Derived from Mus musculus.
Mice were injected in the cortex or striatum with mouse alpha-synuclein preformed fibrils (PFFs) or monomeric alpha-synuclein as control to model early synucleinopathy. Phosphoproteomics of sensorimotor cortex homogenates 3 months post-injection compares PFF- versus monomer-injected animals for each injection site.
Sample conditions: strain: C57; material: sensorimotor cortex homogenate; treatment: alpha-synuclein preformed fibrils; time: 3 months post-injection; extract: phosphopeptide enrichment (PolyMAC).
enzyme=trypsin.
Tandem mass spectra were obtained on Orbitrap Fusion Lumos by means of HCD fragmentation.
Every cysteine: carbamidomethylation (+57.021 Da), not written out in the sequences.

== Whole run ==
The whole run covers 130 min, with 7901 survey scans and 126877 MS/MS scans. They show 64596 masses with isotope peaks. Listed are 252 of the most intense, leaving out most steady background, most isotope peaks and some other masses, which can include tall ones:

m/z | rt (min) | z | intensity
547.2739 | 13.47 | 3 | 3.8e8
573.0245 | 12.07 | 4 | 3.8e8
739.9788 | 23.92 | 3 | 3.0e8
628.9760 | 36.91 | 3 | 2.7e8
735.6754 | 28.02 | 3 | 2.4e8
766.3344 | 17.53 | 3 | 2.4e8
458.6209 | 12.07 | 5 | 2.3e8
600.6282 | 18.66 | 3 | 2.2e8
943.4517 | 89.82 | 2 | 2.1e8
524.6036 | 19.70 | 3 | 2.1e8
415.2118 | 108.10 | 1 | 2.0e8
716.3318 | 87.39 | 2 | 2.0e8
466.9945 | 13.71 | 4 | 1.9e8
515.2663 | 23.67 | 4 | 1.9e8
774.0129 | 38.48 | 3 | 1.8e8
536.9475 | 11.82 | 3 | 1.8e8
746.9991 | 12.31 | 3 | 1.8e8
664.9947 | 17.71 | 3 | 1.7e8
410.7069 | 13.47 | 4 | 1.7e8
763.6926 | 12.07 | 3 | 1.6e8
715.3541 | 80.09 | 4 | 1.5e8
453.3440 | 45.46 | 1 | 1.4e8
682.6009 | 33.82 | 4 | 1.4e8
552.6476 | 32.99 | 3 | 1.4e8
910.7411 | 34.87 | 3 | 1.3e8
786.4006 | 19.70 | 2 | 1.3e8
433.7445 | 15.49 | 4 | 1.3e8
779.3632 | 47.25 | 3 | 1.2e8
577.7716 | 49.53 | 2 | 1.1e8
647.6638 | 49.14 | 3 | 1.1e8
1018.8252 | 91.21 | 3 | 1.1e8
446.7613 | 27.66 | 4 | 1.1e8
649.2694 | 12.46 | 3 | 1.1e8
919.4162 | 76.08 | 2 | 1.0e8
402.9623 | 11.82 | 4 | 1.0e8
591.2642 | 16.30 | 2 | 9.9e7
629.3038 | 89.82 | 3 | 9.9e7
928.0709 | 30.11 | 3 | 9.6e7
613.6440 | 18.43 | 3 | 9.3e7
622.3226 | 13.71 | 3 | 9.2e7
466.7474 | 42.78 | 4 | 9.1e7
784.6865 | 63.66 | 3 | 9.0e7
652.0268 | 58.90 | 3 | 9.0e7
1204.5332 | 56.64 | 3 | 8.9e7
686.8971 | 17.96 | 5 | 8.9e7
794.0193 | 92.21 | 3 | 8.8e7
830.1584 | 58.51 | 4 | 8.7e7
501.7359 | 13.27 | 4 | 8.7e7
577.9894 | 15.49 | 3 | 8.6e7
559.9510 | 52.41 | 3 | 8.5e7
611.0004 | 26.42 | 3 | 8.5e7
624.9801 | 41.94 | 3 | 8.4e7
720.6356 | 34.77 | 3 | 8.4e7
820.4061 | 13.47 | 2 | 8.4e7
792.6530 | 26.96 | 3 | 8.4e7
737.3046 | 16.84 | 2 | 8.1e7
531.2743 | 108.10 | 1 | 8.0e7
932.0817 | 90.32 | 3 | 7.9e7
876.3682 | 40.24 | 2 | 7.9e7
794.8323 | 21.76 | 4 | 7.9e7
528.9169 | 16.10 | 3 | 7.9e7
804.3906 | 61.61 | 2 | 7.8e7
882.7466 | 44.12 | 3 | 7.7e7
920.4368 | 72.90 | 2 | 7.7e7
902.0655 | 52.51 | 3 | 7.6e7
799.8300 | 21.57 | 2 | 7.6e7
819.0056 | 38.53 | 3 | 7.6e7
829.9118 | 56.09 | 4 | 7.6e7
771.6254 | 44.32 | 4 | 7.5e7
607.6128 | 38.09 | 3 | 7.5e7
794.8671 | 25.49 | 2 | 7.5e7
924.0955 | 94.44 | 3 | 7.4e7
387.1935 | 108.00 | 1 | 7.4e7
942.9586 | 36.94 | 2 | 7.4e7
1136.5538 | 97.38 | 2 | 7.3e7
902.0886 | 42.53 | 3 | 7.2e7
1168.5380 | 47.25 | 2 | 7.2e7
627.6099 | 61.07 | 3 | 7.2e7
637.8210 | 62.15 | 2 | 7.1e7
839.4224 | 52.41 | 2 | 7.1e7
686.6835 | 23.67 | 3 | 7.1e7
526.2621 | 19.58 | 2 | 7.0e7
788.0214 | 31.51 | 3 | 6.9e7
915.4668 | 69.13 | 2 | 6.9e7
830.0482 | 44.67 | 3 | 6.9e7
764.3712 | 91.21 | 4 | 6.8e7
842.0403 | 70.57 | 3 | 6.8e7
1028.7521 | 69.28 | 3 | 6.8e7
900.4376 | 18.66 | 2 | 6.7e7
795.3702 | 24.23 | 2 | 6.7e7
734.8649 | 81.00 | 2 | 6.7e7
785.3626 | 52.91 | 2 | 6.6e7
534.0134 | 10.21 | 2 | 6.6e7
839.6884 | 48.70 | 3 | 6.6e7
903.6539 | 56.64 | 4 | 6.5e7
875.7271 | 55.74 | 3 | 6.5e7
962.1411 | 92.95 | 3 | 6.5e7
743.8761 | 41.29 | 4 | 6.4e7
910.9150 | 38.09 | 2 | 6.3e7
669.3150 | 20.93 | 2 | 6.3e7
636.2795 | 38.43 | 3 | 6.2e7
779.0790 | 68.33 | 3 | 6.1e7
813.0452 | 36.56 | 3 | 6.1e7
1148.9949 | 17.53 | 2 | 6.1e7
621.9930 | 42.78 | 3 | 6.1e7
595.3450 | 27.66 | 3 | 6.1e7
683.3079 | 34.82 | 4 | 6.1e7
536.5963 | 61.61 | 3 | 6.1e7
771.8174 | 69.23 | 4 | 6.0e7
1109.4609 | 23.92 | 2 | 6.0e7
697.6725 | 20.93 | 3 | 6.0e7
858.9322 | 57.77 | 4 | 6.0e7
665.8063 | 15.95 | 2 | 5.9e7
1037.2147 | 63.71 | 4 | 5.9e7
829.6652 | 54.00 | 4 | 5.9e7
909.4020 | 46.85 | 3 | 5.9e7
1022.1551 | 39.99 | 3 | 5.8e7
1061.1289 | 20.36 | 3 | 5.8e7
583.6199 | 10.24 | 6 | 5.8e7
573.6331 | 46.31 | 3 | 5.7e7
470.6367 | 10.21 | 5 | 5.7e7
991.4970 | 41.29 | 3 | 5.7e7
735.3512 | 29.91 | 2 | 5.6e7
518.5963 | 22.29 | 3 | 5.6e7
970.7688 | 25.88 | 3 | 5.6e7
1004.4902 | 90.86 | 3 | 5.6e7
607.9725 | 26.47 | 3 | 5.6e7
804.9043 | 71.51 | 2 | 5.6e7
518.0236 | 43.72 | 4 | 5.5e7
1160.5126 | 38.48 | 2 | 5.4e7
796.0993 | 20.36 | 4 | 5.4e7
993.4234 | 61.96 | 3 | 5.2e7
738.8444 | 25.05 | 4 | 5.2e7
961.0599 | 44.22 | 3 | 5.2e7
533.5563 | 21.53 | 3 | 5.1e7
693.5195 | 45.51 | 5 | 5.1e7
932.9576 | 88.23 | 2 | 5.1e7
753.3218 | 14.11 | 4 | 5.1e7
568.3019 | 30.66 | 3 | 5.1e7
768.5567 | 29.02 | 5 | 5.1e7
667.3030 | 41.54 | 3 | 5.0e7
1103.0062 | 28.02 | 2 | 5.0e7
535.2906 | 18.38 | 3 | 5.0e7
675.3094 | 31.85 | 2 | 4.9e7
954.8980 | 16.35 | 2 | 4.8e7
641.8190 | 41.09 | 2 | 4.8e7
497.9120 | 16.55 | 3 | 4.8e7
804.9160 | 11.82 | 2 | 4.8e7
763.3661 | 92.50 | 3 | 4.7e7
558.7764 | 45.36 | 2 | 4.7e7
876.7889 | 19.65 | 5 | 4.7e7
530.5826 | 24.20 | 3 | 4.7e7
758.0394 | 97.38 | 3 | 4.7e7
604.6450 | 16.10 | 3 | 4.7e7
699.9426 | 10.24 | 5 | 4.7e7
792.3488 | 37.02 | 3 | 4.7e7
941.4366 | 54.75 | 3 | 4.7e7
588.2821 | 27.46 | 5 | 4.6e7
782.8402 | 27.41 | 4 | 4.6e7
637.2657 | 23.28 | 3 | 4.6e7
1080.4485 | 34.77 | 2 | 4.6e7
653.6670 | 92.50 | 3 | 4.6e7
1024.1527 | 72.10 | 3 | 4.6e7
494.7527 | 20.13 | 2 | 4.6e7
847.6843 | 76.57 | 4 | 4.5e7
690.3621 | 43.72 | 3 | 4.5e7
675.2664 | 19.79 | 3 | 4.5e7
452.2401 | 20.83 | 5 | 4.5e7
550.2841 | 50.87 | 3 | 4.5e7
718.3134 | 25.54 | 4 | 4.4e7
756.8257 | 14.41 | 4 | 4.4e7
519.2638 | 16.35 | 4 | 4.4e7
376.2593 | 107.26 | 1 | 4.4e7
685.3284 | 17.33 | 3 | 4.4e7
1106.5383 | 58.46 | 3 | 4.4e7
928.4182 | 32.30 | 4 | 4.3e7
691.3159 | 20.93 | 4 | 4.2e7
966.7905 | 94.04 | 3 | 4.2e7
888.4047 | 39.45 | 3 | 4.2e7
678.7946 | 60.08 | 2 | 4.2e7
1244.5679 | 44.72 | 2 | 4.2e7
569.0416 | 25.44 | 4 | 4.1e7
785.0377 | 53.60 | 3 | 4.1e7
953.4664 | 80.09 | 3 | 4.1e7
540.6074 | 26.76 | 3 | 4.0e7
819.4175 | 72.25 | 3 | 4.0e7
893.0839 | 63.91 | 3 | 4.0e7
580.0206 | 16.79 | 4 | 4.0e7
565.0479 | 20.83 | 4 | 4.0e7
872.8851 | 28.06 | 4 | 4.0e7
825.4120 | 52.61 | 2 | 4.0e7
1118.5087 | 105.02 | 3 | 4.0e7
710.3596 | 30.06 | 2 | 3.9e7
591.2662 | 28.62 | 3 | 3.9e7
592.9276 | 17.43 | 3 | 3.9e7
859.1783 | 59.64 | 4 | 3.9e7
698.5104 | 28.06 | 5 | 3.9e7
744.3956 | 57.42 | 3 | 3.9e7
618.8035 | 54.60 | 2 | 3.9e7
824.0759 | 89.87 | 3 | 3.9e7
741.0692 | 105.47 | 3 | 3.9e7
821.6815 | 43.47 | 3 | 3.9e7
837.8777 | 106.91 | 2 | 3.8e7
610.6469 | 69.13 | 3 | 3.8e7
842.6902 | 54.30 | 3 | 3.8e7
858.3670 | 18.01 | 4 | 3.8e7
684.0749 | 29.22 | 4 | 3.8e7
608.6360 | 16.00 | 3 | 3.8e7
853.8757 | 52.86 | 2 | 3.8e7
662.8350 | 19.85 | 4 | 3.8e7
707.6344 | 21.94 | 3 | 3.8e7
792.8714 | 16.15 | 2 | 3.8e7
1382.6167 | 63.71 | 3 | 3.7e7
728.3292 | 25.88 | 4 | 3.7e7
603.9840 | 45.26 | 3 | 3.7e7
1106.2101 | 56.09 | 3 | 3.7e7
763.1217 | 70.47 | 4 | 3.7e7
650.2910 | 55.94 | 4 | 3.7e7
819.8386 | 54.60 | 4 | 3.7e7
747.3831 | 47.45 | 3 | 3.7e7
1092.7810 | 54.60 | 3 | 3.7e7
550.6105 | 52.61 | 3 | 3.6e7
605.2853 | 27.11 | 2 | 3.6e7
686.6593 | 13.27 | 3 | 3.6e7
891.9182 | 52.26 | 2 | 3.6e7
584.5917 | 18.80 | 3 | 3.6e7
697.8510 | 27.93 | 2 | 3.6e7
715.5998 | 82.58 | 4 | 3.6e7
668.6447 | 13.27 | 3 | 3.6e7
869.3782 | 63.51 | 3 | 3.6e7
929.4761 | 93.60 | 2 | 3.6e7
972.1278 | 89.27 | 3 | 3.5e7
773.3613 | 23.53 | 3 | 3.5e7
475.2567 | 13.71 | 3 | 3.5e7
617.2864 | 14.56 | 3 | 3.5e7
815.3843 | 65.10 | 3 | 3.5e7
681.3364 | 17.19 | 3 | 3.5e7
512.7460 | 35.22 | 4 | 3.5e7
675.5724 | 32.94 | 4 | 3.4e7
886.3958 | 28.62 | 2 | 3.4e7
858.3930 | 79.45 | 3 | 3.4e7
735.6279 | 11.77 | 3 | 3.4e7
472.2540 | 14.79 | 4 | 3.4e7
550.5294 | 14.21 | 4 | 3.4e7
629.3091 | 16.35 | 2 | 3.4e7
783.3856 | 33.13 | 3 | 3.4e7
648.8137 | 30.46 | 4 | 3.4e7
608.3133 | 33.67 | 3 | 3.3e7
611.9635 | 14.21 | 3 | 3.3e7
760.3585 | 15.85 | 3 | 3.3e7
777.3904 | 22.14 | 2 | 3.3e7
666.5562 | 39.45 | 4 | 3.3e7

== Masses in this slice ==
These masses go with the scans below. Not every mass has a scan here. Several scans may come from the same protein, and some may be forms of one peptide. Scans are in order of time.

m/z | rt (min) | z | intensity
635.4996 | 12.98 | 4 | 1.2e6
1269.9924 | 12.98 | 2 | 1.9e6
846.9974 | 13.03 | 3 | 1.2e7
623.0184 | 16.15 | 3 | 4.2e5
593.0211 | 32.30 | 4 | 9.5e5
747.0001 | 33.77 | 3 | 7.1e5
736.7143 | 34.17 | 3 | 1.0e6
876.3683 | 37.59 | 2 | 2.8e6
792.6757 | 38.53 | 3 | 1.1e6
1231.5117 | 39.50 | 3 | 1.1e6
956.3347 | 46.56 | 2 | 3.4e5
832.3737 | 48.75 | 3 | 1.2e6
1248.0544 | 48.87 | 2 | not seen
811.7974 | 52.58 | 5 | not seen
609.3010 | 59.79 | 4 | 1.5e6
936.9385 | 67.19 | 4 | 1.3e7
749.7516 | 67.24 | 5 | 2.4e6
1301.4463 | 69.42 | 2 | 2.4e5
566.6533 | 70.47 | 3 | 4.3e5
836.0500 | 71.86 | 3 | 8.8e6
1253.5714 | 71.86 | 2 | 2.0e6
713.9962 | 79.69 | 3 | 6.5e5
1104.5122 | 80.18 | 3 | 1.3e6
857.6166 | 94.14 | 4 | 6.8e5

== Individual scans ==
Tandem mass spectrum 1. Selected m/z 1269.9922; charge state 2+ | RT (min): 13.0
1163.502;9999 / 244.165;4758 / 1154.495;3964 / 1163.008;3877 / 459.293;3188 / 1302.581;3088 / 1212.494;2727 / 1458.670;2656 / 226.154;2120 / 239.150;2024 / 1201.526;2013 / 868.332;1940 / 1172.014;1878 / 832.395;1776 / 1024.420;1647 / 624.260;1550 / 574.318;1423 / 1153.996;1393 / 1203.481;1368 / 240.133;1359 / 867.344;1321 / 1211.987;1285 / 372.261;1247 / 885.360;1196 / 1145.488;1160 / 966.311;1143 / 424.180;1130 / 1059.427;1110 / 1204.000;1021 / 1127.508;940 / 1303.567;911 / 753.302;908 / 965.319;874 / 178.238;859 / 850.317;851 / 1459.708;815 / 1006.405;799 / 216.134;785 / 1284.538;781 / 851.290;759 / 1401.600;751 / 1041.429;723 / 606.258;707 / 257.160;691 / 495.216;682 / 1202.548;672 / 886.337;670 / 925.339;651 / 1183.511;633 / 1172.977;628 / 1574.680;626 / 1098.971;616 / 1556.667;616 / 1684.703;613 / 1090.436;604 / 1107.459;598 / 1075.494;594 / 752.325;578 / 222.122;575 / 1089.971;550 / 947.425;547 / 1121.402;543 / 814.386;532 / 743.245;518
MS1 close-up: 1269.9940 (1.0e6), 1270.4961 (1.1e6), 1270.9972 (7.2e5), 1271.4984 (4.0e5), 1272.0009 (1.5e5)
Ions assigned:
ion	m/z
y2+ +PK	244.165
y3+ +K	372.261
y4+ +S	459.293
y5+ +D	574.318
y7+ +EE	832.395
y8+ +D	947.425
y9+ +Q	1075.494
y14+	1556.667
b2+ +QK	257.160
y2-H2O+	226.154
y7-H2O+	814.386
y11-H3PO4+	1201.526
y12-H3PO4+	1302.581
y14-H3PO4+	1458.670
b2-H2O+	239.150
b2-NH3+	240.133
b7-NH3+	851.290
b8-H3PO4+	885.360
b8-H2O+	965.319
b8-NH3+	966.311
b10-H3PO4+	1041.429
b10-H2O+	1121.402
Top hit: QKS(ph)DAEEDGVTGS(ph)QDEEDSKPK, 0.85; else QKS(ph)DAEEDGVT(ph)GSQDEEDSKPK, 0.10
Protein: Calnexin (Canx, P35564)

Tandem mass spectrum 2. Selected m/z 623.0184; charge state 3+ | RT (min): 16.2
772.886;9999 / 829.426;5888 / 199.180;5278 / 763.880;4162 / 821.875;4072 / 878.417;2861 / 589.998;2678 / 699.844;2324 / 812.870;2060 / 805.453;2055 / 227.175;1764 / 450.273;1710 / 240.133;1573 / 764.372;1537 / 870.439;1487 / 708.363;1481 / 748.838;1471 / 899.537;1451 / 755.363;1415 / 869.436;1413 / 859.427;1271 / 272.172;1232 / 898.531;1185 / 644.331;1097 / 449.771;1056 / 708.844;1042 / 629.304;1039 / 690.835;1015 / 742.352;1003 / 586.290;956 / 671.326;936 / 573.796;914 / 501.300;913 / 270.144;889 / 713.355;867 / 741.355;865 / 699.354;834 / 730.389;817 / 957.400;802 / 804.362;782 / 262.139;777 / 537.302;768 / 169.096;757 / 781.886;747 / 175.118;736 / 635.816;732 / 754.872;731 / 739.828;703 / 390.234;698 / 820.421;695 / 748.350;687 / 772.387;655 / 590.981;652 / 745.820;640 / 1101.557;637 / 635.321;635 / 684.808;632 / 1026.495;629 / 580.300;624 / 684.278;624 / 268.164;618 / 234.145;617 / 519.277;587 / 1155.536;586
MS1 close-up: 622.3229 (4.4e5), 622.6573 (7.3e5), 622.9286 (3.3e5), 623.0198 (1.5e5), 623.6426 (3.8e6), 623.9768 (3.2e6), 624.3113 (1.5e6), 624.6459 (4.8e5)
Ions assigned:
ion	m/z
y1+ +R	175.118
y9+	1101.557
y14++	805.453
y14+++	537.302
b2-H2O+	240.133
b3-H2O++	169.096
Top hit: EKPAVLKDQQGQELKR, 0.60; else none of these, 0.40
Protein: Oxidation resistance protein 1 (Oxr1, Q4KMM3), if the peptide is right

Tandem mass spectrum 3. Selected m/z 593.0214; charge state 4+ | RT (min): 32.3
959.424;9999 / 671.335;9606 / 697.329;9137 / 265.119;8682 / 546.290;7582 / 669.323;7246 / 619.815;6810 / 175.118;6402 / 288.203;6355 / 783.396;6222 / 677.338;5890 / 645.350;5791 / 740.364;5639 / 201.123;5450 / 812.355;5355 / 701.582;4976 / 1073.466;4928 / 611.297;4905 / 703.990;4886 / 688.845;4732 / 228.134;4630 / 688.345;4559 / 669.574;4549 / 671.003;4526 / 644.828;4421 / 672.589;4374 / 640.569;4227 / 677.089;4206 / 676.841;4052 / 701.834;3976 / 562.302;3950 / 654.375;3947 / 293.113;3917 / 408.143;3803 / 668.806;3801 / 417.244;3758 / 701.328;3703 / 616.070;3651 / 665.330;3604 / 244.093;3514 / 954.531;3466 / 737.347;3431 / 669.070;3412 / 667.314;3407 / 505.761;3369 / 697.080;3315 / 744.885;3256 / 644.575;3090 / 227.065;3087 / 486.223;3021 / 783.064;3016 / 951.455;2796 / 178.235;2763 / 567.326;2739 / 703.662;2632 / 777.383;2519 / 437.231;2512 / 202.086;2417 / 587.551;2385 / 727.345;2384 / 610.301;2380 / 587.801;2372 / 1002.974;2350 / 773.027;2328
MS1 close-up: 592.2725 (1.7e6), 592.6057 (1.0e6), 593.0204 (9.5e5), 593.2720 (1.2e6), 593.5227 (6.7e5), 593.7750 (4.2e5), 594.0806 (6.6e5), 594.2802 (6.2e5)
Ions assigned:
ion	m/z
y1+ +R	175.118
y2+ +L	288.203
y3+ +E	417.244
y4+ +E	546.290
y5+ +V	645.350
b2+ +DQ	244.093
b2-NH3+	227.065
Top hit: DQQGQELKRDS(ph)ETEVEELR, 0.50; else DQQGQELKRDSET(ph)EVEELR, 0.40
Protein: Oxidation resistance protein 1 (Oxr1, Q4KMM3)

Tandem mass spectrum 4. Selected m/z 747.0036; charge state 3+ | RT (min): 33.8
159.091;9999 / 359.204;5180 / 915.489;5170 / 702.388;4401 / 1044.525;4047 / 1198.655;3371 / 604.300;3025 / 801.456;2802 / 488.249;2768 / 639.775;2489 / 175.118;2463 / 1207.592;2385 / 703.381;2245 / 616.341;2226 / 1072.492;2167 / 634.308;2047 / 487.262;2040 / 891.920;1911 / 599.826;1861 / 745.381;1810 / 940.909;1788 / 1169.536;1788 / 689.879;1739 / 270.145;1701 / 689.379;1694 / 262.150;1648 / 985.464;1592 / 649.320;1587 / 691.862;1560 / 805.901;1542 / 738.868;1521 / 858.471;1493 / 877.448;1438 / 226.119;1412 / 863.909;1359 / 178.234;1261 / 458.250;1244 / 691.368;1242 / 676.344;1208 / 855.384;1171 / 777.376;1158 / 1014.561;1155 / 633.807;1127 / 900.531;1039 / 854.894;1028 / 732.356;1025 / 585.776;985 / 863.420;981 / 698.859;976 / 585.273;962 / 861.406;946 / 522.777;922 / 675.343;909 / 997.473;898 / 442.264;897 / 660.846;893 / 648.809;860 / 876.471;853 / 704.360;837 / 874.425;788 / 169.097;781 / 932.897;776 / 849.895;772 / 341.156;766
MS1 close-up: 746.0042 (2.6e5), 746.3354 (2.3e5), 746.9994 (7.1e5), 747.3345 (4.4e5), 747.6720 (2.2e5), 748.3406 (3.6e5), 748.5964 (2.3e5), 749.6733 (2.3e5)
Ions assigned:
ion	m/z
y1+ +R	175.118
y2+ +S	262.150
y3+ +P	359.204
y4+ +Q	487.262
y6+ +SK	702.388
y7+ +V	801.456
y8+ +V	900.531
y9+ +N	1014.561
y11+ +PS	1198.655
y11++	599.826
y16++	854.894
y13-H3PO4++	691.368
y15-H3PO4++	777.376
y16-H3PO4++	805.901
y17-H3PO4++	863.420
b3-H2O+	341.156
imm. W	159.091
Top hit: ATWGDGGDNS(ph)PSNVVSKQPSR, 0.90
Protein: Synaptosomal-associated protein 23 (Snap23, O09044)

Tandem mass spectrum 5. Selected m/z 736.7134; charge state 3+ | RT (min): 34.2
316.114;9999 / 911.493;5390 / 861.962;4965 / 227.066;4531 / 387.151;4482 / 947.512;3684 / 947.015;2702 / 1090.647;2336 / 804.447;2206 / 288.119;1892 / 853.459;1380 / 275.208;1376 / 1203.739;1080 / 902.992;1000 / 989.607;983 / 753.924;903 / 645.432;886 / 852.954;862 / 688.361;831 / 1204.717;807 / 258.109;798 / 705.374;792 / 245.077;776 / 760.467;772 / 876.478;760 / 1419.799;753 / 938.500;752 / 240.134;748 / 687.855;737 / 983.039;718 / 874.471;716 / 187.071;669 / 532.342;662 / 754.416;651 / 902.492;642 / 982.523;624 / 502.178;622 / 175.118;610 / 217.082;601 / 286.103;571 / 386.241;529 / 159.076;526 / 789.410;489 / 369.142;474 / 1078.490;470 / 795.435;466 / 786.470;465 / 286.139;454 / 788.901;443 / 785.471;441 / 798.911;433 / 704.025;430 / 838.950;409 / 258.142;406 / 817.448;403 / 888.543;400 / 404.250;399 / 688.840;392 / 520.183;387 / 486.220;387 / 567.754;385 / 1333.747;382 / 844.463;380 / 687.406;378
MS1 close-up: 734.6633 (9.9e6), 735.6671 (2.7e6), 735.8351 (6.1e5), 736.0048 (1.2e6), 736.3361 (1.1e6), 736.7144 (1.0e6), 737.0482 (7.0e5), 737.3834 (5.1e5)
Ions assigned: -
Top hit: unassigned

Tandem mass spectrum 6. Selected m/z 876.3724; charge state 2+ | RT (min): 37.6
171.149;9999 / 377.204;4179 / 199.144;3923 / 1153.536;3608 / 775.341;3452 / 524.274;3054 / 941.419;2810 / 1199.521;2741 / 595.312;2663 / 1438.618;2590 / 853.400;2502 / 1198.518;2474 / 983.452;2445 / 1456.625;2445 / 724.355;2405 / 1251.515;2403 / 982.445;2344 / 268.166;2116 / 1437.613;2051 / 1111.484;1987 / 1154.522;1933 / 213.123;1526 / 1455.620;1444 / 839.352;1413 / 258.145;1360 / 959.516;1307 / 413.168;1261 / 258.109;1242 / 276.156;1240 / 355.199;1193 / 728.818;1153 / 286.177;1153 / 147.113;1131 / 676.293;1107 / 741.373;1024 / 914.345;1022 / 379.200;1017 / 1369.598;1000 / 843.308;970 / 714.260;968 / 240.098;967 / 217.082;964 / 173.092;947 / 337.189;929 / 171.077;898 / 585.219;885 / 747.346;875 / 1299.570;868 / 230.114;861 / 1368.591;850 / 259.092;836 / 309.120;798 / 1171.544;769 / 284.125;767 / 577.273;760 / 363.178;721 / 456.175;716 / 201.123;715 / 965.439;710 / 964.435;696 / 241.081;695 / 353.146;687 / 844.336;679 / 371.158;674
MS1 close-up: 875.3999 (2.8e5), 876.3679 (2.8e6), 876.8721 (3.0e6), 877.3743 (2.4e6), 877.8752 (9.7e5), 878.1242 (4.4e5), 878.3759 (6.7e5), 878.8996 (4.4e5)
Ions assigned:
ion	m/z
y1+ +K	147.113
y2+ +E	276.156
y3+ +T	377.204
y4+ +F	524.274
y5+ +A	595.312
y6+ +E	724.355
y7+ +E	853.400
y8+ +E	982.445
y9+ +E	1111.484
y10+ +S	1198.518
y11+ +T	1299.570
b2+ +VV	199.144
b3+ +S	286.177
y2-H2O+	258.145
y8-H2O+	964.435
y12-H3PO4+	1368.591
y13-H3PO4+	1455.620
b3-H2O+	268.166
b4-H3PO4+	355.199
a2+	171.149
internal-SE	217.082
internal-EE-H2O	241.081
internal-EE	259.092
y8-H2O+ isotope	965.439
y8+ isotope	983.452
y10+ isotope	1199.521
y12-H3PO4+ isotope	1369.598
y13-H3PO4+ isotope	1456.625
Top hit: VVSS(ph)TSEEEEAFTEK, 0.65; else VVS(ph)STSEEEEAFTEK, 0.20; else none of these, 0.15
Protein: Oxidation resistance protein 1 (Oxr1, Q4KMM3)

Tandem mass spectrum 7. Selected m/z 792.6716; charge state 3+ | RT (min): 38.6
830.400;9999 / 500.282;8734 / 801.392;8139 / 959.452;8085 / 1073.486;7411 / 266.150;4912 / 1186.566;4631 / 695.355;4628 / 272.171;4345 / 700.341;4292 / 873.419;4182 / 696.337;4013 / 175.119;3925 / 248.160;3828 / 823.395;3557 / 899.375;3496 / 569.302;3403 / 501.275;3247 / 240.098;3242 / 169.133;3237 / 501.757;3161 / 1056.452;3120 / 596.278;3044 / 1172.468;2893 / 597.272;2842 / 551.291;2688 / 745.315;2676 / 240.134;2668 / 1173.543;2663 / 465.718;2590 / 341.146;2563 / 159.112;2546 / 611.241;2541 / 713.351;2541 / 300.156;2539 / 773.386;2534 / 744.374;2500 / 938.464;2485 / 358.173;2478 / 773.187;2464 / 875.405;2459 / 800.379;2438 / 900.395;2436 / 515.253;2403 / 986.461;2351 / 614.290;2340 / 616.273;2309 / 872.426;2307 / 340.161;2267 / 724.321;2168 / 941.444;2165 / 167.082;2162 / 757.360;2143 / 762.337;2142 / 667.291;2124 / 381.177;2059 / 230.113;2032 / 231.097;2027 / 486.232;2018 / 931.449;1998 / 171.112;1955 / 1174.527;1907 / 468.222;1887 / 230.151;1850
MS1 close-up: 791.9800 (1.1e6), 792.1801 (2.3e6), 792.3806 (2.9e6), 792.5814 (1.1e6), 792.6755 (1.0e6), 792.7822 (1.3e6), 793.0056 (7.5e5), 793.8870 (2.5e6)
Ions assigned:
ion	m/z
y1+ +R	175.119
y4+ +PVE	500.282
y5+ +S(ph)	667.291
y7+ +TM	899.375
y10+ +DSA	1172.468
b3+ +QQT	358.173
b4+ +Q	486.232
b5+ +Q	614.290
b6+ +V	713.351
y5-H3PO4+	569.302
y6-H3PO4+	700.341
y7-H3PO4+	801.392
y8-H3PO4+	872.426
y9-H3PO4+	959.452
y11-H3PO4+	1173.543
b2-NH3+	240.098
b3-H2O+	340.161
b3-NH3+	341.146
b4-H2O+	468.222
b5-H2O+	596.278
b5-NH3+	597.272
b6-H2O+	695.355
b6-NH3+	696.337
b7-H2O+	823.395
internal-QT	230.113
Top hit: QQTQQVQS(ph)PVDSATMS(ph)PVER, 0.98
Protein: RAS protein activator like 2 (Rasal2, E9PW37)

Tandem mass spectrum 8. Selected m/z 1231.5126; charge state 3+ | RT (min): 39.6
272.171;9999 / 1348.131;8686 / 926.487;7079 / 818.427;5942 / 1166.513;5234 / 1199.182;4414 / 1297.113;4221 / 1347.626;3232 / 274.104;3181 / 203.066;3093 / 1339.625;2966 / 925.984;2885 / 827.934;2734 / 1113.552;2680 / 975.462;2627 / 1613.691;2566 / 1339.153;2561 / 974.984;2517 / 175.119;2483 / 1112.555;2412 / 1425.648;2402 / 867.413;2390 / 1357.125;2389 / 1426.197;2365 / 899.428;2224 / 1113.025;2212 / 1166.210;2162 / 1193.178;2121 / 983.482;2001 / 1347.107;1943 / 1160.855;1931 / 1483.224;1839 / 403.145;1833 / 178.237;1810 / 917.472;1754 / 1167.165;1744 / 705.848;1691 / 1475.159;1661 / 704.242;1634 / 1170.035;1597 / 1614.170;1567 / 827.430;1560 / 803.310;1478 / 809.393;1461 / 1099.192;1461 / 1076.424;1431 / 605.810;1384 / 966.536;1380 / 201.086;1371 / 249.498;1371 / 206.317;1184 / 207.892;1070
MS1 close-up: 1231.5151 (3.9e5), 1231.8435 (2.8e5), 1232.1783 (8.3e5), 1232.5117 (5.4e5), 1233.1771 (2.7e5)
Ions assigned:
ion	m/z
y1+ +R	175.119
y2+ +P	272.171
y14++	867.413
y16++ +SK	974.984
b2+ +SD	203.066
b3+ +A	274.104
b4+ +E	403.145
b7+ +EDG	704.242
b8+ +V	803.310
y7-H2O+	917.472
y10-H3PO4++	605.810
y12-H3PO4++	705.848
y14-H3PO4++	818.427
y16-H3PO4++	925.984
y19-H3PO4++	1112.555
Top hit: SDAEEDGVTGS(ph)QDEEDSKPKAEEDEILNRS(ph)PR, 0.65; else SDAEEDGVT(ph)GSQDEEDSKPKAEEDEILNRS(ph)PR, 0.25
Protein: Calnexin (Canx, P35564)

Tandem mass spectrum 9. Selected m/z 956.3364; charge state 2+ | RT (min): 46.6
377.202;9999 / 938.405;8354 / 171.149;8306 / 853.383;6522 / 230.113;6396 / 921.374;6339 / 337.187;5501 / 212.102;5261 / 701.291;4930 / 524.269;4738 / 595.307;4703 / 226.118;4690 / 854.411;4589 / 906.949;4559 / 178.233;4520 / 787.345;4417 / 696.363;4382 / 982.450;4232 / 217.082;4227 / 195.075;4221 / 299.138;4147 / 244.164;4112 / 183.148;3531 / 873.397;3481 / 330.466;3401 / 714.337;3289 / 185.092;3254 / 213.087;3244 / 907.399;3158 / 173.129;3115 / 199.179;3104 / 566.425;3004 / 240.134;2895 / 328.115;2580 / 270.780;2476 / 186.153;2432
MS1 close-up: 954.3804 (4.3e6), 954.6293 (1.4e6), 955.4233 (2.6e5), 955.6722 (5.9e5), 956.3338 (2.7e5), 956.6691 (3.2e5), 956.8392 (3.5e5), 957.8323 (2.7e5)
Ions assigned:
ion	m/z
y3+ +TEK	377.202
y4+ +F	524.269
y5+ +A	595.307
y7+ +EE	853.383
a2+	171.149
Top hit: VVS(ph)S(ph)T(ph)SEEEEAFTEK, 0.30; else VVS(ph)S(ph)TS(ph)EEEEAFTEK, 0.25; else VVSS(ph)T(ph)S(ph)EEEEAFTEK, 0.20; else VVS(ph)ST(ph)S(ph)EEEEAFTEK, 0.10; else none of these, 0.15
Protein: Oxidation resistance protein 1 (Oxr1, Q4KMM3)

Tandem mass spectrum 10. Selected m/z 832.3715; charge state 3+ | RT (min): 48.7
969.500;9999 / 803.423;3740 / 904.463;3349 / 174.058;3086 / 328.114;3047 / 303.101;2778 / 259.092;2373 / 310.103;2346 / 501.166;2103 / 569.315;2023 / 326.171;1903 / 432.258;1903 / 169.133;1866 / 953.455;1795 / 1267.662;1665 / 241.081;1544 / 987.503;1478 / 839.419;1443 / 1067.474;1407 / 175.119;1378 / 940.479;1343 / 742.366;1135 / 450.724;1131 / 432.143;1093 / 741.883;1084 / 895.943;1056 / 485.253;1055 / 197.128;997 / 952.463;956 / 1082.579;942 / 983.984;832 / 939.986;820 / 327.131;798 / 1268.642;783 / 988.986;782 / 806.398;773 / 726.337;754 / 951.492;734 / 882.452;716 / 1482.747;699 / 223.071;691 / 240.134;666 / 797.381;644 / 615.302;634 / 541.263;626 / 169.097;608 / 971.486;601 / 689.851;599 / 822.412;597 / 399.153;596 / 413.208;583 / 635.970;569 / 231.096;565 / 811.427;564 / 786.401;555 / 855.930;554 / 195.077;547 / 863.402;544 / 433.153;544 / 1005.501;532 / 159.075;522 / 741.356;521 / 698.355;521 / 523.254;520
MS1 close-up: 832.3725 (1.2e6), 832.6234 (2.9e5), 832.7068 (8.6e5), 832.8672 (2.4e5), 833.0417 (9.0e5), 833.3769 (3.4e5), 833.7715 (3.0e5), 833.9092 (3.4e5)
Ions assigned:
ion	m/z
y1+ +R	175.119
y4+ +GSL	432.258
y5+ +H	569.315
y7+ +PH	803.423
y9+ +PS(ph)	1067.474
y17++	953.455
y18++ +A	988.986
b1+ +(ac)-M	174.058
b2+ +E	303.101
b3+ +E	432.143
y7-NH3+	786.401
y9-H3PO4+	969.500
y9-H3PO4++	485.253
y10-H3PO4+	1082.579
y12-H3PO4+	1267.662
y13-H3PO4++	698.355
y14-H3PO4+	1482.747
y14-H3PO4++	741.883
y15-H3PO4++	806.398
y16-H3PO4++	855.930
y17-H3PO4++	904.463
y18-H3PO4++	939.986
b4-H2O+	501.166
internal-SA	159.075
internal-AP	169.097
internal-PV-CO	169.133
internal-PV	197.128
internal-EE-CO	231.096
internal-EE-H2O	241.081
internal-EE	259.092
internal-PVE	326.171
internal-PVESQ	541.263
y18-H3PO4++ isotope	940.479
Top hit: (ac)-MEESAPVESQGQLPS(ph)PHHGSLR, 0.99
Protein: Transmembrane protein 169 (Tmem169, Q8BG50)

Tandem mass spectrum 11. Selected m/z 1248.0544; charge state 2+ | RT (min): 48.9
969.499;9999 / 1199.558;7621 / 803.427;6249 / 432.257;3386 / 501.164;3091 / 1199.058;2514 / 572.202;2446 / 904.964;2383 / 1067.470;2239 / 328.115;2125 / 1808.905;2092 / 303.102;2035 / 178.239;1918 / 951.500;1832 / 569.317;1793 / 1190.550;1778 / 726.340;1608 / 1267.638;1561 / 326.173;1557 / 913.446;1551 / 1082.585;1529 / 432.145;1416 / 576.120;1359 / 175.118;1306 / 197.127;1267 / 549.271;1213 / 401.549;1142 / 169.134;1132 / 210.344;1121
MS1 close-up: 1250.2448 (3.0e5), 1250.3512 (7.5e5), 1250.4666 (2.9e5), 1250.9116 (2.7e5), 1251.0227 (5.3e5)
The same neutral mass as scan 10, at another charge and at about the same time. The peaks in common include that scan's b2+, b3+, y1+, y4+, y5+, y7+ and y9+.
Ions assigned:
ion	m/z
y1+ +R	175.118
y4+ +GSL	432.257
y5+ +H	569.317
y7+ +PH	803.427
y9+ +PS(ph)	1067.470
b2+ +(ac)-ME	303.102
b3+ +E	432.145
y9-H3PO4+	969.499
y10-H3PO4+	1082.585
b4-H2O+	501.164
b5-H2O+	572.202
precursor-H3PO4++	1199.058
internal-PV-CO	169.134
internal-PV	197.127
internal-PVE	326.173
Top hit: (ac)-MEESAPVESQGQLPS(ph)PHHGSLR, 0.90
Protein: Transmembrane protein 169 (Tmem169, Q8BG50)

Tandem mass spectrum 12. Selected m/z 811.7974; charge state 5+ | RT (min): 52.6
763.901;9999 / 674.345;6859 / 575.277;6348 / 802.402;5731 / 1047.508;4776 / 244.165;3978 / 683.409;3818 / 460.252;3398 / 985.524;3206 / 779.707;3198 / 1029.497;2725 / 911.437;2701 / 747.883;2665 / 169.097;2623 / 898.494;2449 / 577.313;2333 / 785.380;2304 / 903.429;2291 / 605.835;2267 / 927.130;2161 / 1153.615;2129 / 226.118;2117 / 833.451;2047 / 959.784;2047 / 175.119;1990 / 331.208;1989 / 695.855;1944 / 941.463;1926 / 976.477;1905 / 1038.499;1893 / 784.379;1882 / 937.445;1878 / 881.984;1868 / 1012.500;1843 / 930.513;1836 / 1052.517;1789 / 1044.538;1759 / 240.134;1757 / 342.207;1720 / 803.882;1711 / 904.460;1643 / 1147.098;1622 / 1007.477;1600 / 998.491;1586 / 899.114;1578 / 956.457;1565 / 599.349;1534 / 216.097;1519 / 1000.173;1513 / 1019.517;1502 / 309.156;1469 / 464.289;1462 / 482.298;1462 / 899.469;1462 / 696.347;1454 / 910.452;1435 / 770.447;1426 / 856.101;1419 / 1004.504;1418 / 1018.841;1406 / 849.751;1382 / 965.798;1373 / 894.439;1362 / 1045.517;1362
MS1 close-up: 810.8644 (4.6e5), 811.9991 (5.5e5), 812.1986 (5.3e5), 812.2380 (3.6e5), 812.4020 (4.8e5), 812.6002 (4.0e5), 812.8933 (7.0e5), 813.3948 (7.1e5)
Ions assigned:
ion	m/z
y1+ +R	175.119
y3+ +GV	331.208
y4+ +E	460.252
y5+ +D	575.277
y6+ +V	674.345
y7+ +Q	802.402
y10+ +SGT	1047.508
b3+ +GGT	216.097
b20++	1012.500
y10-H2O+	1029.497
y19-NH3++	1007.477
b11-H3PO4+	911.437
internal-PAG	226.118
internal-PNP	309.156
Top hit: GGTPAGSTRGS(ph)PTRPNPPVRNLHQSGFSLSGTQVDEGVR as its M+1 isotope, 0.50; else GGTPAGS(ph)TRGSPTRPNPPVRNLHQSGFSLSGTQVDEGVR as its M+1 isotope, 0.20; else GGTPAGST(ph)RGSPTRPNPPVRNLHQSGFSLSGTQVDEGVR as its M+1 isotope, 0.10; else none of these, 0.20
Protein: Dihydropyrimidinase-related protein 3 (Dpysl3, Q62188), if the peptide is right

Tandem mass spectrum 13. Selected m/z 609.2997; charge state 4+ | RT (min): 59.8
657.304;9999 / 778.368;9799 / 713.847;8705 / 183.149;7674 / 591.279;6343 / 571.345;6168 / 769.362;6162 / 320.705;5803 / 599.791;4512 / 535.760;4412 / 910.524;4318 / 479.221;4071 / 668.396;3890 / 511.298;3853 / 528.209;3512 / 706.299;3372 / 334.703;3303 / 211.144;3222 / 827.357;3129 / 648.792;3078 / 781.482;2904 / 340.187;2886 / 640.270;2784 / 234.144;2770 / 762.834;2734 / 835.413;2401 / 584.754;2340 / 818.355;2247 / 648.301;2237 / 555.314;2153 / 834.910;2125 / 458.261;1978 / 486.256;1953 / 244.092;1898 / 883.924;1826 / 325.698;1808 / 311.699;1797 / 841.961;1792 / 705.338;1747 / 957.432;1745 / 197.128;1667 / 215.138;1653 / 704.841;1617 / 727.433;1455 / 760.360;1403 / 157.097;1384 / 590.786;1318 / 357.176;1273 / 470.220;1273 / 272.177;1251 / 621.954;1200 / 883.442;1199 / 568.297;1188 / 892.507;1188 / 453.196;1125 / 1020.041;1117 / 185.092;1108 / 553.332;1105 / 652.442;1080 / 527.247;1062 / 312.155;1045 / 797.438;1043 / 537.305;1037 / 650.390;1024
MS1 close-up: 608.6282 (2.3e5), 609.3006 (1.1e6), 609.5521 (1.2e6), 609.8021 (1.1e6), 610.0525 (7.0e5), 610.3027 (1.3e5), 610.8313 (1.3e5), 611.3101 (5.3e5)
Ions assigned:
ion	m/z
y2+ +SK	234.144
y9++	528.209
y10++ +L	584.754
y12++ +DQ	706.299
y13++ +L	762.834
y14++ +E	827.357
y16+++ +PI	621.954
b4+	458.261
b5+ +L	571.345
b6+ +P	668.396
b6++	334.703
b7+ +I	781.482
b8+ +E	910.524
y9-H3PO4+	957.432
y9-H3PO4++	479.221
y10-H3PO4++	535.760
y11-H3PO4++	599.791
y11-NH3++	640.270
y12-H3PO4++	657.304
y13-H3PO4++	713.847
y14-H3PO4++	778.368
y14-H2O++	818.355
y15-H3PO4++	834.910
y16-H3PO4++	883.442
b5-H2O+	553.332
b6-H2O+	650.390
b6-H2O++	325.698
b8-H2O+	892.507
internal-LP-CO	183.149
internal-LP	211.144
internal-DQ	244.092
internal-PIE	340.187
internal-LDQ	357.176
internal-PIELD	568.297
y15-H3PO4++ isotope	835.413
Top hit: IKESLPIELDQLSGRGS(ph)CHSK, 0.45; else IKESLPIELDQLS(ph)GRGSCHSK, 0.35; else IKESLPIELDQLSGRGSCHS(ph)K, 0.20
Protein: Oxidation resistance protein 1 (Oxr1, Q4KMM3)

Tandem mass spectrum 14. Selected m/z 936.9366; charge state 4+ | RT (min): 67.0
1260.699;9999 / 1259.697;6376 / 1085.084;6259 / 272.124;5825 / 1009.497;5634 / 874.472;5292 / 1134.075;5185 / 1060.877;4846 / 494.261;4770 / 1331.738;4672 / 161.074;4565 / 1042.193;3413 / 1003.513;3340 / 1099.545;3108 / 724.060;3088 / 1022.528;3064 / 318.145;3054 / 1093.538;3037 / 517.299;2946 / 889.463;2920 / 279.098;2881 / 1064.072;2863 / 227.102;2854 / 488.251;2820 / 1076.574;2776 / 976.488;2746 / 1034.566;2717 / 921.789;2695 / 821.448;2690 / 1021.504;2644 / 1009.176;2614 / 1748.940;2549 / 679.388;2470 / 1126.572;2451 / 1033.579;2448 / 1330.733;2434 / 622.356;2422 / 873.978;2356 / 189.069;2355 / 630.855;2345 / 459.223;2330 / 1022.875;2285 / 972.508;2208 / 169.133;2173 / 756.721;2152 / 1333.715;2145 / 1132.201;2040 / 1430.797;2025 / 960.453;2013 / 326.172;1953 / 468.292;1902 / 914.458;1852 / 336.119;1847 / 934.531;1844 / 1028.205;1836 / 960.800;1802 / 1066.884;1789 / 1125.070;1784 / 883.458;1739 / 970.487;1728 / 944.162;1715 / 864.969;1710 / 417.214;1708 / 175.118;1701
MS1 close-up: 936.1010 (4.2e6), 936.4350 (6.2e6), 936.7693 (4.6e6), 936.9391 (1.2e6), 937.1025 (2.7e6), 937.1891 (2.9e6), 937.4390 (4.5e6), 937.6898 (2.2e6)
Ions assigned:
ion	m/z
y1+ +R	175.118
y4+ +PPV	468.292
y6+ +PN	679.388
y9+ +PTR	1033.579
y9++	517.299
y20++	1021.504
y22++ +PK	1134.075
y26+++	921.789
y31+++	1093.538
b2+ +GM	189.069
y17-H3PO4++	864.969
y20-H3PO4++	972.508
y22-H3PO4++	1085.084
y22-H2O++	1125.070
a2+	161.074
internal-YDG	336.119
internal-PVFD	459.223
Top hit: GMYDGPVFDLT(ph)TTPKGGTPAGSTRGS(ph)PTRPNPPVR, 0.20; else GMYDGPVFDLTTT(ph)PKGGTPAGSTRGS(ph)PTRPNPPVR, 0.20; else GMYDGPVFDLT(ph)TTPKGGT(ph)PAGSTRGSPTRPNPPVR, 0.10; else GMYDGPVFDLTTT(ph)PKGGT(ph)PAGSTRGSPTRPNPPVR, 0.10; else none of these, 0.40
Protein: Dihydropyrimidinase-related protein 3 (Dpysl3, Q62188), if the peptide is right

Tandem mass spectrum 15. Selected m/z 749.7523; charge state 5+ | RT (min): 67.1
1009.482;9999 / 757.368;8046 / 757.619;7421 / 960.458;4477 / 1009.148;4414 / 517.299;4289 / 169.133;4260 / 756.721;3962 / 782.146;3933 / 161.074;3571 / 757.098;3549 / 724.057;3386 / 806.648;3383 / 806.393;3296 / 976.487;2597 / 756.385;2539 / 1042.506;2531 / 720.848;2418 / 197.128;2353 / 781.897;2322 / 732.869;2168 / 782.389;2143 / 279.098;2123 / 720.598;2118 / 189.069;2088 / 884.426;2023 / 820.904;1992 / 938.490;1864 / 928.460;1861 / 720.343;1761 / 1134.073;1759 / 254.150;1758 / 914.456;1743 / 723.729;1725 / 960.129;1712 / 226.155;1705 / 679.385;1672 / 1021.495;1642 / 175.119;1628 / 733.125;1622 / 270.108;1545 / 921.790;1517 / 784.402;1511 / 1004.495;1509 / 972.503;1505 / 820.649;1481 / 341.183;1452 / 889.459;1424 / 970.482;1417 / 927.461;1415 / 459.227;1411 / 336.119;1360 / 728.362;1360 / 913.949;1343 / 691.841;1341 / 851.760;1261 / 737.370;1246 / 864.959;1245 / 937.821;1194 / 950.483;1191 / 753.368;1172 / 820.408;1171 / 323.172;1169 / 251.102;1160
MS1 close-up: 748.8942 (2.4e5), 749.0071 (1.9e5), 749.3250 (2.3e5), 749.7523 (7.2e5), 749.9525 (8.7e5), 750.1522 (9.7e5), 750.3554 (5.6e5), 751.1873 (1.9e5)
Ions assigned:
ion	m/z
y1+ +R	175.119
y6+	679.385
y9++ +PTR	517.299
y17++	913.949
y20++ +GGT	1021.495
y22++ +PK	1134.073
y22+++	756.385
y26+++	921.790
y27+++ +D	960.129
y28+++ +F	1009.148
b2+ +GM	189.069
y15-H2O++	820.904
y17-H3PO4++	864.959
y20-H3PO4++	972.503
a2+	161.074
internal-GPV	254.150
internal-DGP	270.108
internal-YDG	336.119
internal-PVFD	459.227
y22+++ isotope	756.721
y17++ isotope	914.456
y27+++ isotope	960.458
y28+++ isotope	1009.482
Top hit: GMYDGPVFDLTTT(ph)PKGGTPAGSTRGS(ph)PTRPNPPVR, 0.35; else GMYDGPVFDLT(ph)TTPKGGTPAGSTRGS(ph)PTRPNPPVR, 0.15; else GMYDGPVFDLTTT(ph)PKGGTPAGS(ph)TRGSPTRPNPPVR, 0.10; else GMYDGPVFDLTT(ph)TPKGGTPAGSTRGS(ph)PTRPNPPVR, 0.10; else none of these, 0.30
Protein: Dihydropyrimidinase-related protein 3 (Dpysl3, Q62188), if the peptide is right

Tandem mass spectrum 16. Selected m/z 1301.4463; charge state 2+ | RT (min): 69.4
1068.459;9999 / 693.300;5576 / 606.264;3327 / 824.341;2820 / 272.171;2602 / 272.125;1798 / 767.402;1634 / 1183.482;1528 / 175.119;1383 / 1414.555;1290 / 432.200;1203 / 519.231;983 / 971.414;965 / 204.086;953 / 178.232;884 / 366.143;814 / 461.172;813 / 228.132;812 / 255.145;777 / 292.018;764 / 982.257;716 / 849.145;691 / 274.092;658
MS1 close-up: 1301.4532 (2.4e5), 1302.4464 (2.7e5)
Ions assigned:
ion	m/z
y1+ +R	175.119
y2+ +P	272.171
y3+ +C	432.200
y4+ +S	519.231
y5+ +S	606.264
y6+ +S	693.300
y7+ +M	824.341
y8+ +F	971.414
y9+ +P	1068.459
y10+ +D	1183.482
b3+ +GVD	272.125
y2-NH3+	255.145
Top hit: GVDFES(ph)DEDDDDDPFMSSSCPR, 0.99
Protein: Double-strand break repair protein MRE11 (Mre11, Q61216)

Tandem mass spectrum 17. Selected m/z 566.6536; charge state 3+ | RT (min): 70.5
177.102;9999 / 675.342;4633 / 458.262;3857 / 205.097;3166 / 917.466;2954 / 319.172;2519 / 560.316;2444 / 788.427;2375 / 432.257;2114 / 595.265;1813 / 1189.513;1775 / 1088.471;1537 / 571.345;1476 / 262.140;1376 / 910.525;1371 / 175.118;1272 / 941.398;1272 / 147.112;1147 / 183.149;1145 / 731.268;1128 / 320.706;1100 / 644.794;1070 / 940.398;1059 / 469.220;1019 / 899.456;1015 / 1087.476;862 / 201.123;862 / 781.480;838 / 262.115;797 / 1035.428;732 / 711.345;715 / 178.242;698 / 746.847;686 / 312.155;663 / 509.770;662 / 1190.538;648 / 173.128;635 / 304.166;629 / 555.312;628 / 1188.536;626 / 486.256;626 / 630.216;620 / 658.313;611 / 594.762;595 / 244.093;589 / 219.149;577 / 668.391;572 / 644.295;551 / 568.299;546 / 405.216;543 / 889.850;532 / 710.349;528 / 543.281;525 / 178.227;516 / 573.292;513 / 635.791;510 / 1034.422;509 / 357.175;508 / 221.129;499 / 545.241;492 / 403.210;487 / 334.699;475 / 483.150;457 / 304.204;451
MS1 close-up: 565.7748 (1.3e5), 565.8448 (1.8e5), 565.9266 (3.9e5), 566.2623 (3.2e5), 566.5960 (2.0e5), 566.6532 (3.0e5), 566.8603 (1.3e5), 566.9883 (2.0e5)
Ions assigned:
ion	m/z
y1+ +R	175.118
y3+ +SG	319.172
y4+ +L	432.257
y5+ +Q	560.316
y6+ +D	675.342
y7+ +L	788.427
y8+ +E	917.466
y13+++	486.256
b4+	458.262
b5+ +L	571.345
b6+ +P	668.391
b6++	334.699
b7+ +I	781.480
b8+ +E	910.525
y5-NH3+	543.281
y6-NH3+	658.313
y8-H2O+	899.456
internal-LDQ	357.175
internal-PIELD	568.299
Top hit: IKESLPIELDQLSGR, 0.99
Protein: Oxidation resistance protein 1 (Oxr1, Q4KMM3)

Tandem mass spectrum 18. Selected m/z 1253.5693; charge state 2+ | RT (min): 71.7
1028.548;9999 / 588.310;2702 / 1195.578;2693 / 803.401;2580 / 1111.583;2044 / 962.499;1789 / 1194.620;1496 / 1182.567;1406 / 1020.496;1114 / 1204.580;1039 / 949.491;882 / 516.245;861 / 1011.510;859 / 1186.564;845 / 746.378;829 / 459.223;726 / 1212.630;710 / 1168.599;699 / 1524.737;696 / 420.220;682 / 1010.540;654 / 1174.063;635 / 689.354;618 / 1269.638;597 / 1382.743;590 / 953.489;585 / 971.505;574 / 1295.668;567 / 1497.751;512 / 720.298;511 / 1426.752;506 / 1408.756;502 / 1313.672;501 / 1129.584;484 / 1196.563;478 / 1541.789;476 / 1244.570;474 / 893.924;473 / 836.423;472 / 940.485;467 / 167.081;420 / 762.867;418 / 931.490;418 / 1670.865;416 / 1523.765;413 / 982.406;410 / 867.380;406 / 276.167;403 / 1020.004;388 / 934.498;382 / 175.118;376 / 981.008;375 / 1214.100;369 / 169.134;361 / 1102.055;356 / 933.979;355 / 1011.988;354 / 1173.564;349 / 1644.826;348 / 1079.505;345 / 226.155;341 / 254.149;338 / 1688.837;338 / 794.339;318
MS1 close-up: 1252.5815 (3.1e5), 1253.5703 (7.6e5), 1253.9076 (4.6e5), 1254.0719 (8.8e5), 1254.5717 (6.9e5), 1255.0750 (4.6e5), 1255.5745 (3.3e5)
Ions assigned:
ion	m/z
y1+ +R	175.118
y2+ +T	276.167
y4+ +GS	420.220
y6+ +PA	588.310
y7+ +T	689.354
y8+ +G	746.378
y9+ +G	803.401
y10+ +K	931.490
y11+ +P	1028.548
y15+	1524.737
y15++	762.867
y17++ +FD	893.924
y20++ +GPV	1020.496
b7+	720.298
b8+ +F	867.380
b9+ +D	982.406
y11-H2O+	1010.540
y11-NH3+	1011.510
y12-H3PO4+	1111.583
y13-H3PO4+	1212.630
y14-H3PO4+	1313.672
y15-H3PO4+	1426.752
y16-H3PO4+	1541.789
y17-H3PO4+	1688.837
y20-H3PO4++	971.505
y20-NH3++	1011.988
precursor-H3PO4++	1204.580
precursor-H2O++	1244.570
internal-PK	226.155
internal-GPV	254.149
internal-PVFD	459.223
Top hit: GMYDGPVFDLTTT(ph)PKGGTPAGSTR, 0.85; else GMYDGPVFDLT(ph)TTPKGGTPAGSTR, 0.05; else GMYDGPVFDLTT(ph)TPKGGTPAGSTR, 0.05
Protein: Dihydropyrimidinase-related protein 3 (Dpysl3, Q62188)

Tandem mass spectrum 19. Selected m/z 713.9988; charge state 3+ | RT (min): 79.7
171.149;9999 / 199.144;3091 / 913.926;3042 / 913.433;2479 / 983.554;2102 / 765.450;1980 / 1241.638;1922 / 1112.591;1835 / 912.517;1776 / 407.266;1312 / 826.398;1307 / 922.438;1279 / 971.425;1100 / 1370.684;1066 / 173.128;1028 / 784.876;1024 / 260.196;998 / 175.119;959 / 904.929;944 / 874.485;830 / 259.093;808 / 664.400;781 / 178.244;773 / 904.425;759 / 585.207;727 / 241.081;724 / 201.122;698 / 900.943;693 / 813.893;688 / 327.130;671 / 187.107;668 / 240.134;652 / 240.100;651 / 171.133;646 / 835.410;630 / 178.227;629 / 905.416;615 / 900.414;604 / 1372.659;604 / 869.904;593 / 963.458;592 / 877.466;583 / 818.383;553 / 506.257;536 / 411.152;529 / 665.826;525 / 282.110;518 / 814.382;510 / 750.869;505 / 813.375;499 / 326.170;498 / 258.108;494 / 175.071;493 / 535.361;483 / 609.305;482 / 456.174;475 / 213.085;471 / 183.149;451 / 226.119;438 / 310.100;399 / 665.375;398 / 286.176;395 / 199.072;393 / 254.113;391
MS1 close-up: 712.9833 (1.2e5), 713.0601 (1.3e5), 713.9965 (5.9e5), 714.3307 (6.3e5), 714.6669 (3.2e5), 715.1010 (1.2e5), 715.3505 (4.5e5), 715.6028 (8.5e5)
Ions assigned:
ion	m/z
y2+ +LK	260.196
y3+ +F	407.266
y4+ +K	535.361
y5+ +E	664.400
y6+ +T	765.450
y7+ +F	912.517
y8+ +A	983.554
y9+ +E	1112.591
y10+ +E	1241.638
y11+ +E	1370.684
y16++	971.425
b2+ +VV	199.144
b3+ +S	286.176
y13-H3PO4++	784.876
y16-H3PO4++	922.438
a2+	171.149
internal-SS	175.071
internal-VS	187.107
internal-EE-H2O	241.081
internal-EE	259.093
internal-FTEK	506.257
Top hit: VVSSTS(ph)EEEEAFTEKFLK, 0.90; else VVSST(ph)SEEEEAFTEKFLK, 0.05
Protein: Oxidation resistance protein 1 (Oxr1, Q4KMM3)

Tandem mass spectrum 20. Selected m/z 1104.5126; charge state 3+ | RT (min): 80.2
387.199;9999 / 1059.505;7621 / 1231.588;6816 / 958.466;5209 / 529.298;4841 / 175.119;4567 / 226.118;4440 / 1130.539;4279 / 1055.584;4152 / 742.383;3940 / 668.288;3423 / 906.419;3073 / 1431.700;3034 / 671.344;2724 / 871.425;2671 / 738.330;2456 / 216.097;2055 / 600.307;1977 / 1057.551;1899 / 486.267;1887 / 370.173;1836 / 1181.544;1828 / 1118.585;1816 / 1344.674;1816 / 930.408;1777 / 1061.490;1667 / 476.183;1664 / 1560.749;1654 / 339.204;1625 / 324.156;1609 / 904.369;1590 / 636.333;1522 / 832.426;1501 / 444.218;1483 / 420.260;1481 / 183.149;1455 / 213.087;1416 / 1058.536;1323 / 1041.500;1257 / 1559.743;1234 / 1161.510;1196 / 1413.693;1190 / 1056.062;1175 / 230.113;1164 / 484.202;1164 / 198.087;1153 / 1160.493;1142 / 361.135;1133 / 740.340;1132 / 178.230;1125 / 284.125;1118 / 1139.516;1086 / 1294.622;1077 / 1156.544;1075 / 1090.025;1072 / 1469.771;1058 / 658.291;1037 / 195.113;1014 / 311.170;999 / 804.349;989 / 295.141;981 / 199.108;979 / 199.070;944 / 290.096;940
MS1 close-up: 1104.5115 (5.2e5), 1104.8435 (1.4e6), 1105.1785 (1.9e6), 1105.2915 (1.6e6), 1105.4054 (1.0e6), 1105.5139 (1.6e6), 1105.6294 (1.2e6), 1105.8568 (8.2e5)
Ions assigned:
ion	m/z
y1+ +R	175.119
y3+ +PD	387.199
y4+ +V	486.267
y5+ +N	600.307
y6+ +A	671.344
y7+ +A	742.383
y8+ +E	871.425
y9+ +S	958.466
y10+ +T	1059.505
y11+ +A	1130.539
y12+ +T	1231.588
y13+ +L	1344.674
y14+ +S	1431.700
b3+ +SSD	290.096
b4+ +A	361.135
y3-NH3+	370.173
y10-H2O+	1041.500
y14-H2O+	1413.693
b12-H2O+	1160.493
internal-SQ-H2O	198.087
internal-PD	213.087
internal-SQ	216.097
internal-QT	230.113
internal-NVP	311.170
internal-SQME	476.183
Top hit: SSDASSESVQTVSQMEVQSLTATSEAANVPDR, 0.99
Protein: Oxidation resistance protein 1 (Oxr1, Q4KMM3)

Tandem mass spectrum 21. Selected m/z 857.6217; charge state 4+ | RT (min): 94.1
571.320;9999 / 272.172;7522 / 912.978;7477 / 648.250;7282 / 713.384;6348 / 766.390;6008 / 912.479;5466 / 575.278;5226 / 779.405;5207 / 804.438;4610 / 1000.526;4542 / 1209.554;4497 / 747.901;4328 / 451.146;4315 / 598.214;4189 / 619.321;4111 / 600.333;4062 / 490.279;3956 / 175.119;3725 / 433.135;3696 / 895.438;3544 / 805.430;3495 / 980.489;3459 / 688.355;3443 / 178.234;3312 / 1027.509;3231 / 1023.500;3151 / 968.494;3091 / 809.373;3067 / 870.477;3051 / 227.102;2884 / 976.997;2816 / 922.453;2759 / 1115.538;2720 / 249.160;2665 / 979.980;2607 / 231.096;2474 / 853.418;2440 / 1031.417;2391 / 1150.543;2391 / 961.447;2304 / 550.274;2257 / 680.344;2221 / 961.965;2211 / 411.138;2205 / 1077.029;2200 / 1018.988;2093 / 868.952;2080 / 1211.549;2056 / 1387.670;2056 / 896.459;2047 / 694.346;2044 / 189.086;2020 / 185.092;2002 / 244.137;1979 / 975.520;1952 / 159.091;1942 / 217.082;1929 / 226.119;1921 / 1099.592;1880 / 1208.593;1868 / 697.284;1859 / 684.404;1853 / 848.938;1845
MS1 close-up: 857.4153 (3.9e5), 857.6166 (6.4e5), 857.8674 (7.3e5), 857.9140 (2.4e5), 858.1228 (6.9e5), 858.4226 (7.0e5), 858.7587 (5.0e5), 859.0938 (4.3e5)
Ions assigned:
ion	m/z
y1+ +R	175.119
y2+ +P	272.172
y5+ +SSE	575.278
y6+ +L	688.355
y12++	713.384
y14++ +LS(ph)	853.418
b2+ +ST	189.086
y8-H2O+	912.479
y13-H3PO4++	747.901
y14-H3PO4++	804.438
y15-H3PO4++	868.952
y17-H3PO4++	976.997
y18-H3PO4++	1027.509
b10-H3PO4+	1031.417
Top hit: STEES(ph)LSEDAFTESELS(ph)PIREELLSSEPR, 0.65; else STEESLS(ph)EDAFTESELS(ph)PIREELLSSEPR, 0.15; else none of these, 0.20
Protein: Oxidation resistance protein 1 (Oxr1, Q4KMM3), if the peptide is right

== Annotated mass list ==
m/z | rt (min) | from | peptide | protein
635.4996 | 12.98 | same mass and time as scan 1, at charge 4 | QKS(ph)DAEEDGVTGS(ph)QDEEDSKPK (site uncertain) | Canx
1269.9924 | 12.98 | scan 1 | QKS(ph)DAEEDGVTGS(ph)QDEEDSKPK (site uncertain) | Canx
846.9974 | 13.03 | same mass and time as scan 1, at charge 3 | QKS(ph)DAEEDGVTGS(ph)QDEEDSKPK (site uncertain) | Canx
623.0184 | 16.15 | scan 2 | EKPAVLKDQQGQELKR (uncertain) | Oxr1, if the peptide is right
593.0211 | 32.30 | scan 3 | DQQGQELKRDS(ph)ETEVEELR (site uncertain) | Oxr1
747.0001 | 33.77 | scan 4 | ATWGDGGDNS(ph)PSNVVSKQPSR | Snap23
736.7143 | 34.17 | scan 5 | no label | -
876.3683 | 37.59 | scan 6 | VVSS(ph)TSEEEEAFTEK (site uncertain) | Oxr1
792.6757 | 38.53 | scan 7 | QQTQQVQS(ph)PVDSATMS(ph)PVER | Rasal2
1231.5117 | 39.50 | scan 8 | SDAEEDGVTGS(ph)QDEEDSKPKAEEDEILNRS(ph)PR (site uncertain) | Canx
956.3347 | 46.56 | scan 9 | VVS(ph)S(ph)T(ph)SEEEEAFTEK (site uncertain) | Oxr1
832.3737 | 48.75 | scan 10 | (ac)-MEESAPVESQGQLPS(ph)PHHGSLR | Tmem169
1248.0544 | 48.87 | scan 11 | (ac)-MEESAPVESQGQLPS(ph)PHHGSLR | Tmem169
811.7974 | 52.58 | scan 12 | GGTPAGSTRGS(ph)PTRPNPPVRNLHQSGFSLSGTQVDEGVR as its M+1 isotope (only a guess) | Dpysl3, if the peptide is right
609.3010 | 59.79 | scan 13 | IKESLPIELDQLSGRGS(ph)CHSK (site uncertain) | Oxr1
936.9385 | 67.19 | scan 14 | GMYDGPVFDLT(ph)TTPKGGTPAGSTRGS(ph)PTRPNPPVR (only a guess) | Dpysl3, if the peptide is right
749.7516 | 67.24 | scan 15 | GMYDGPVFDLTTT(ph)PKGGTPAGSTRGS(ph)PTRPNPPVR (only a guess) | Dpysl3, if the peptide is right
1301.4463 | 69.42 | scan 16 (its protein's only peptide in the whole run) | GVDFES(ph)DEDDDDDPFMSSSCPR | Mre11 (rests on one peptide)
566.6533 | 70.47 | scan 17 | IKESLPIELDQLSGR | Oxr1
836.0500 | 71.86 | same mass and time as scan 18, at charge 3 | GMYDGPVFDLTTT(ph)PKGGTPAGSTR (site uncertain) | Dpysl3
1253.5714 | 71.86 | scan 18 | GMYDGPVFDLTTT(ph)PKGGTPAGSTR (site uncertain) | Dpysl3
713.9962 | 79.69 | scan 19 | VVSSTS(ph)EEEEAFTEKFLK (site uncertain) | Oxr1
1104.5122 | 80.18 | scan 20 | SSDASSESVQTVSQMEVQSLTATSEAANVPDR | Oxr1
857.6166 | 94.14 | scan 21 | STEES(ph)LSEDAFTESELS(ph)PIREELLSSEPR (uncertain) | Oxr1, if the peptide is right

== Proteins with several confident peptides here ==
- Scans 1 and 8: 2 peptides of Calnexin (Canx, P35564). These scans cover residues 551-584 of its 591 residues.
- Scans 3, 6, 9, 13, 17, 19 and 20: 6 peptides of Oxidation resistance protein 1 (Oxr1, Q4KMM3). These scans cover residues 199-216, 282-302, 362-393 and 478-496 of its 866 residues. Scans 2 and 21 may belong here too.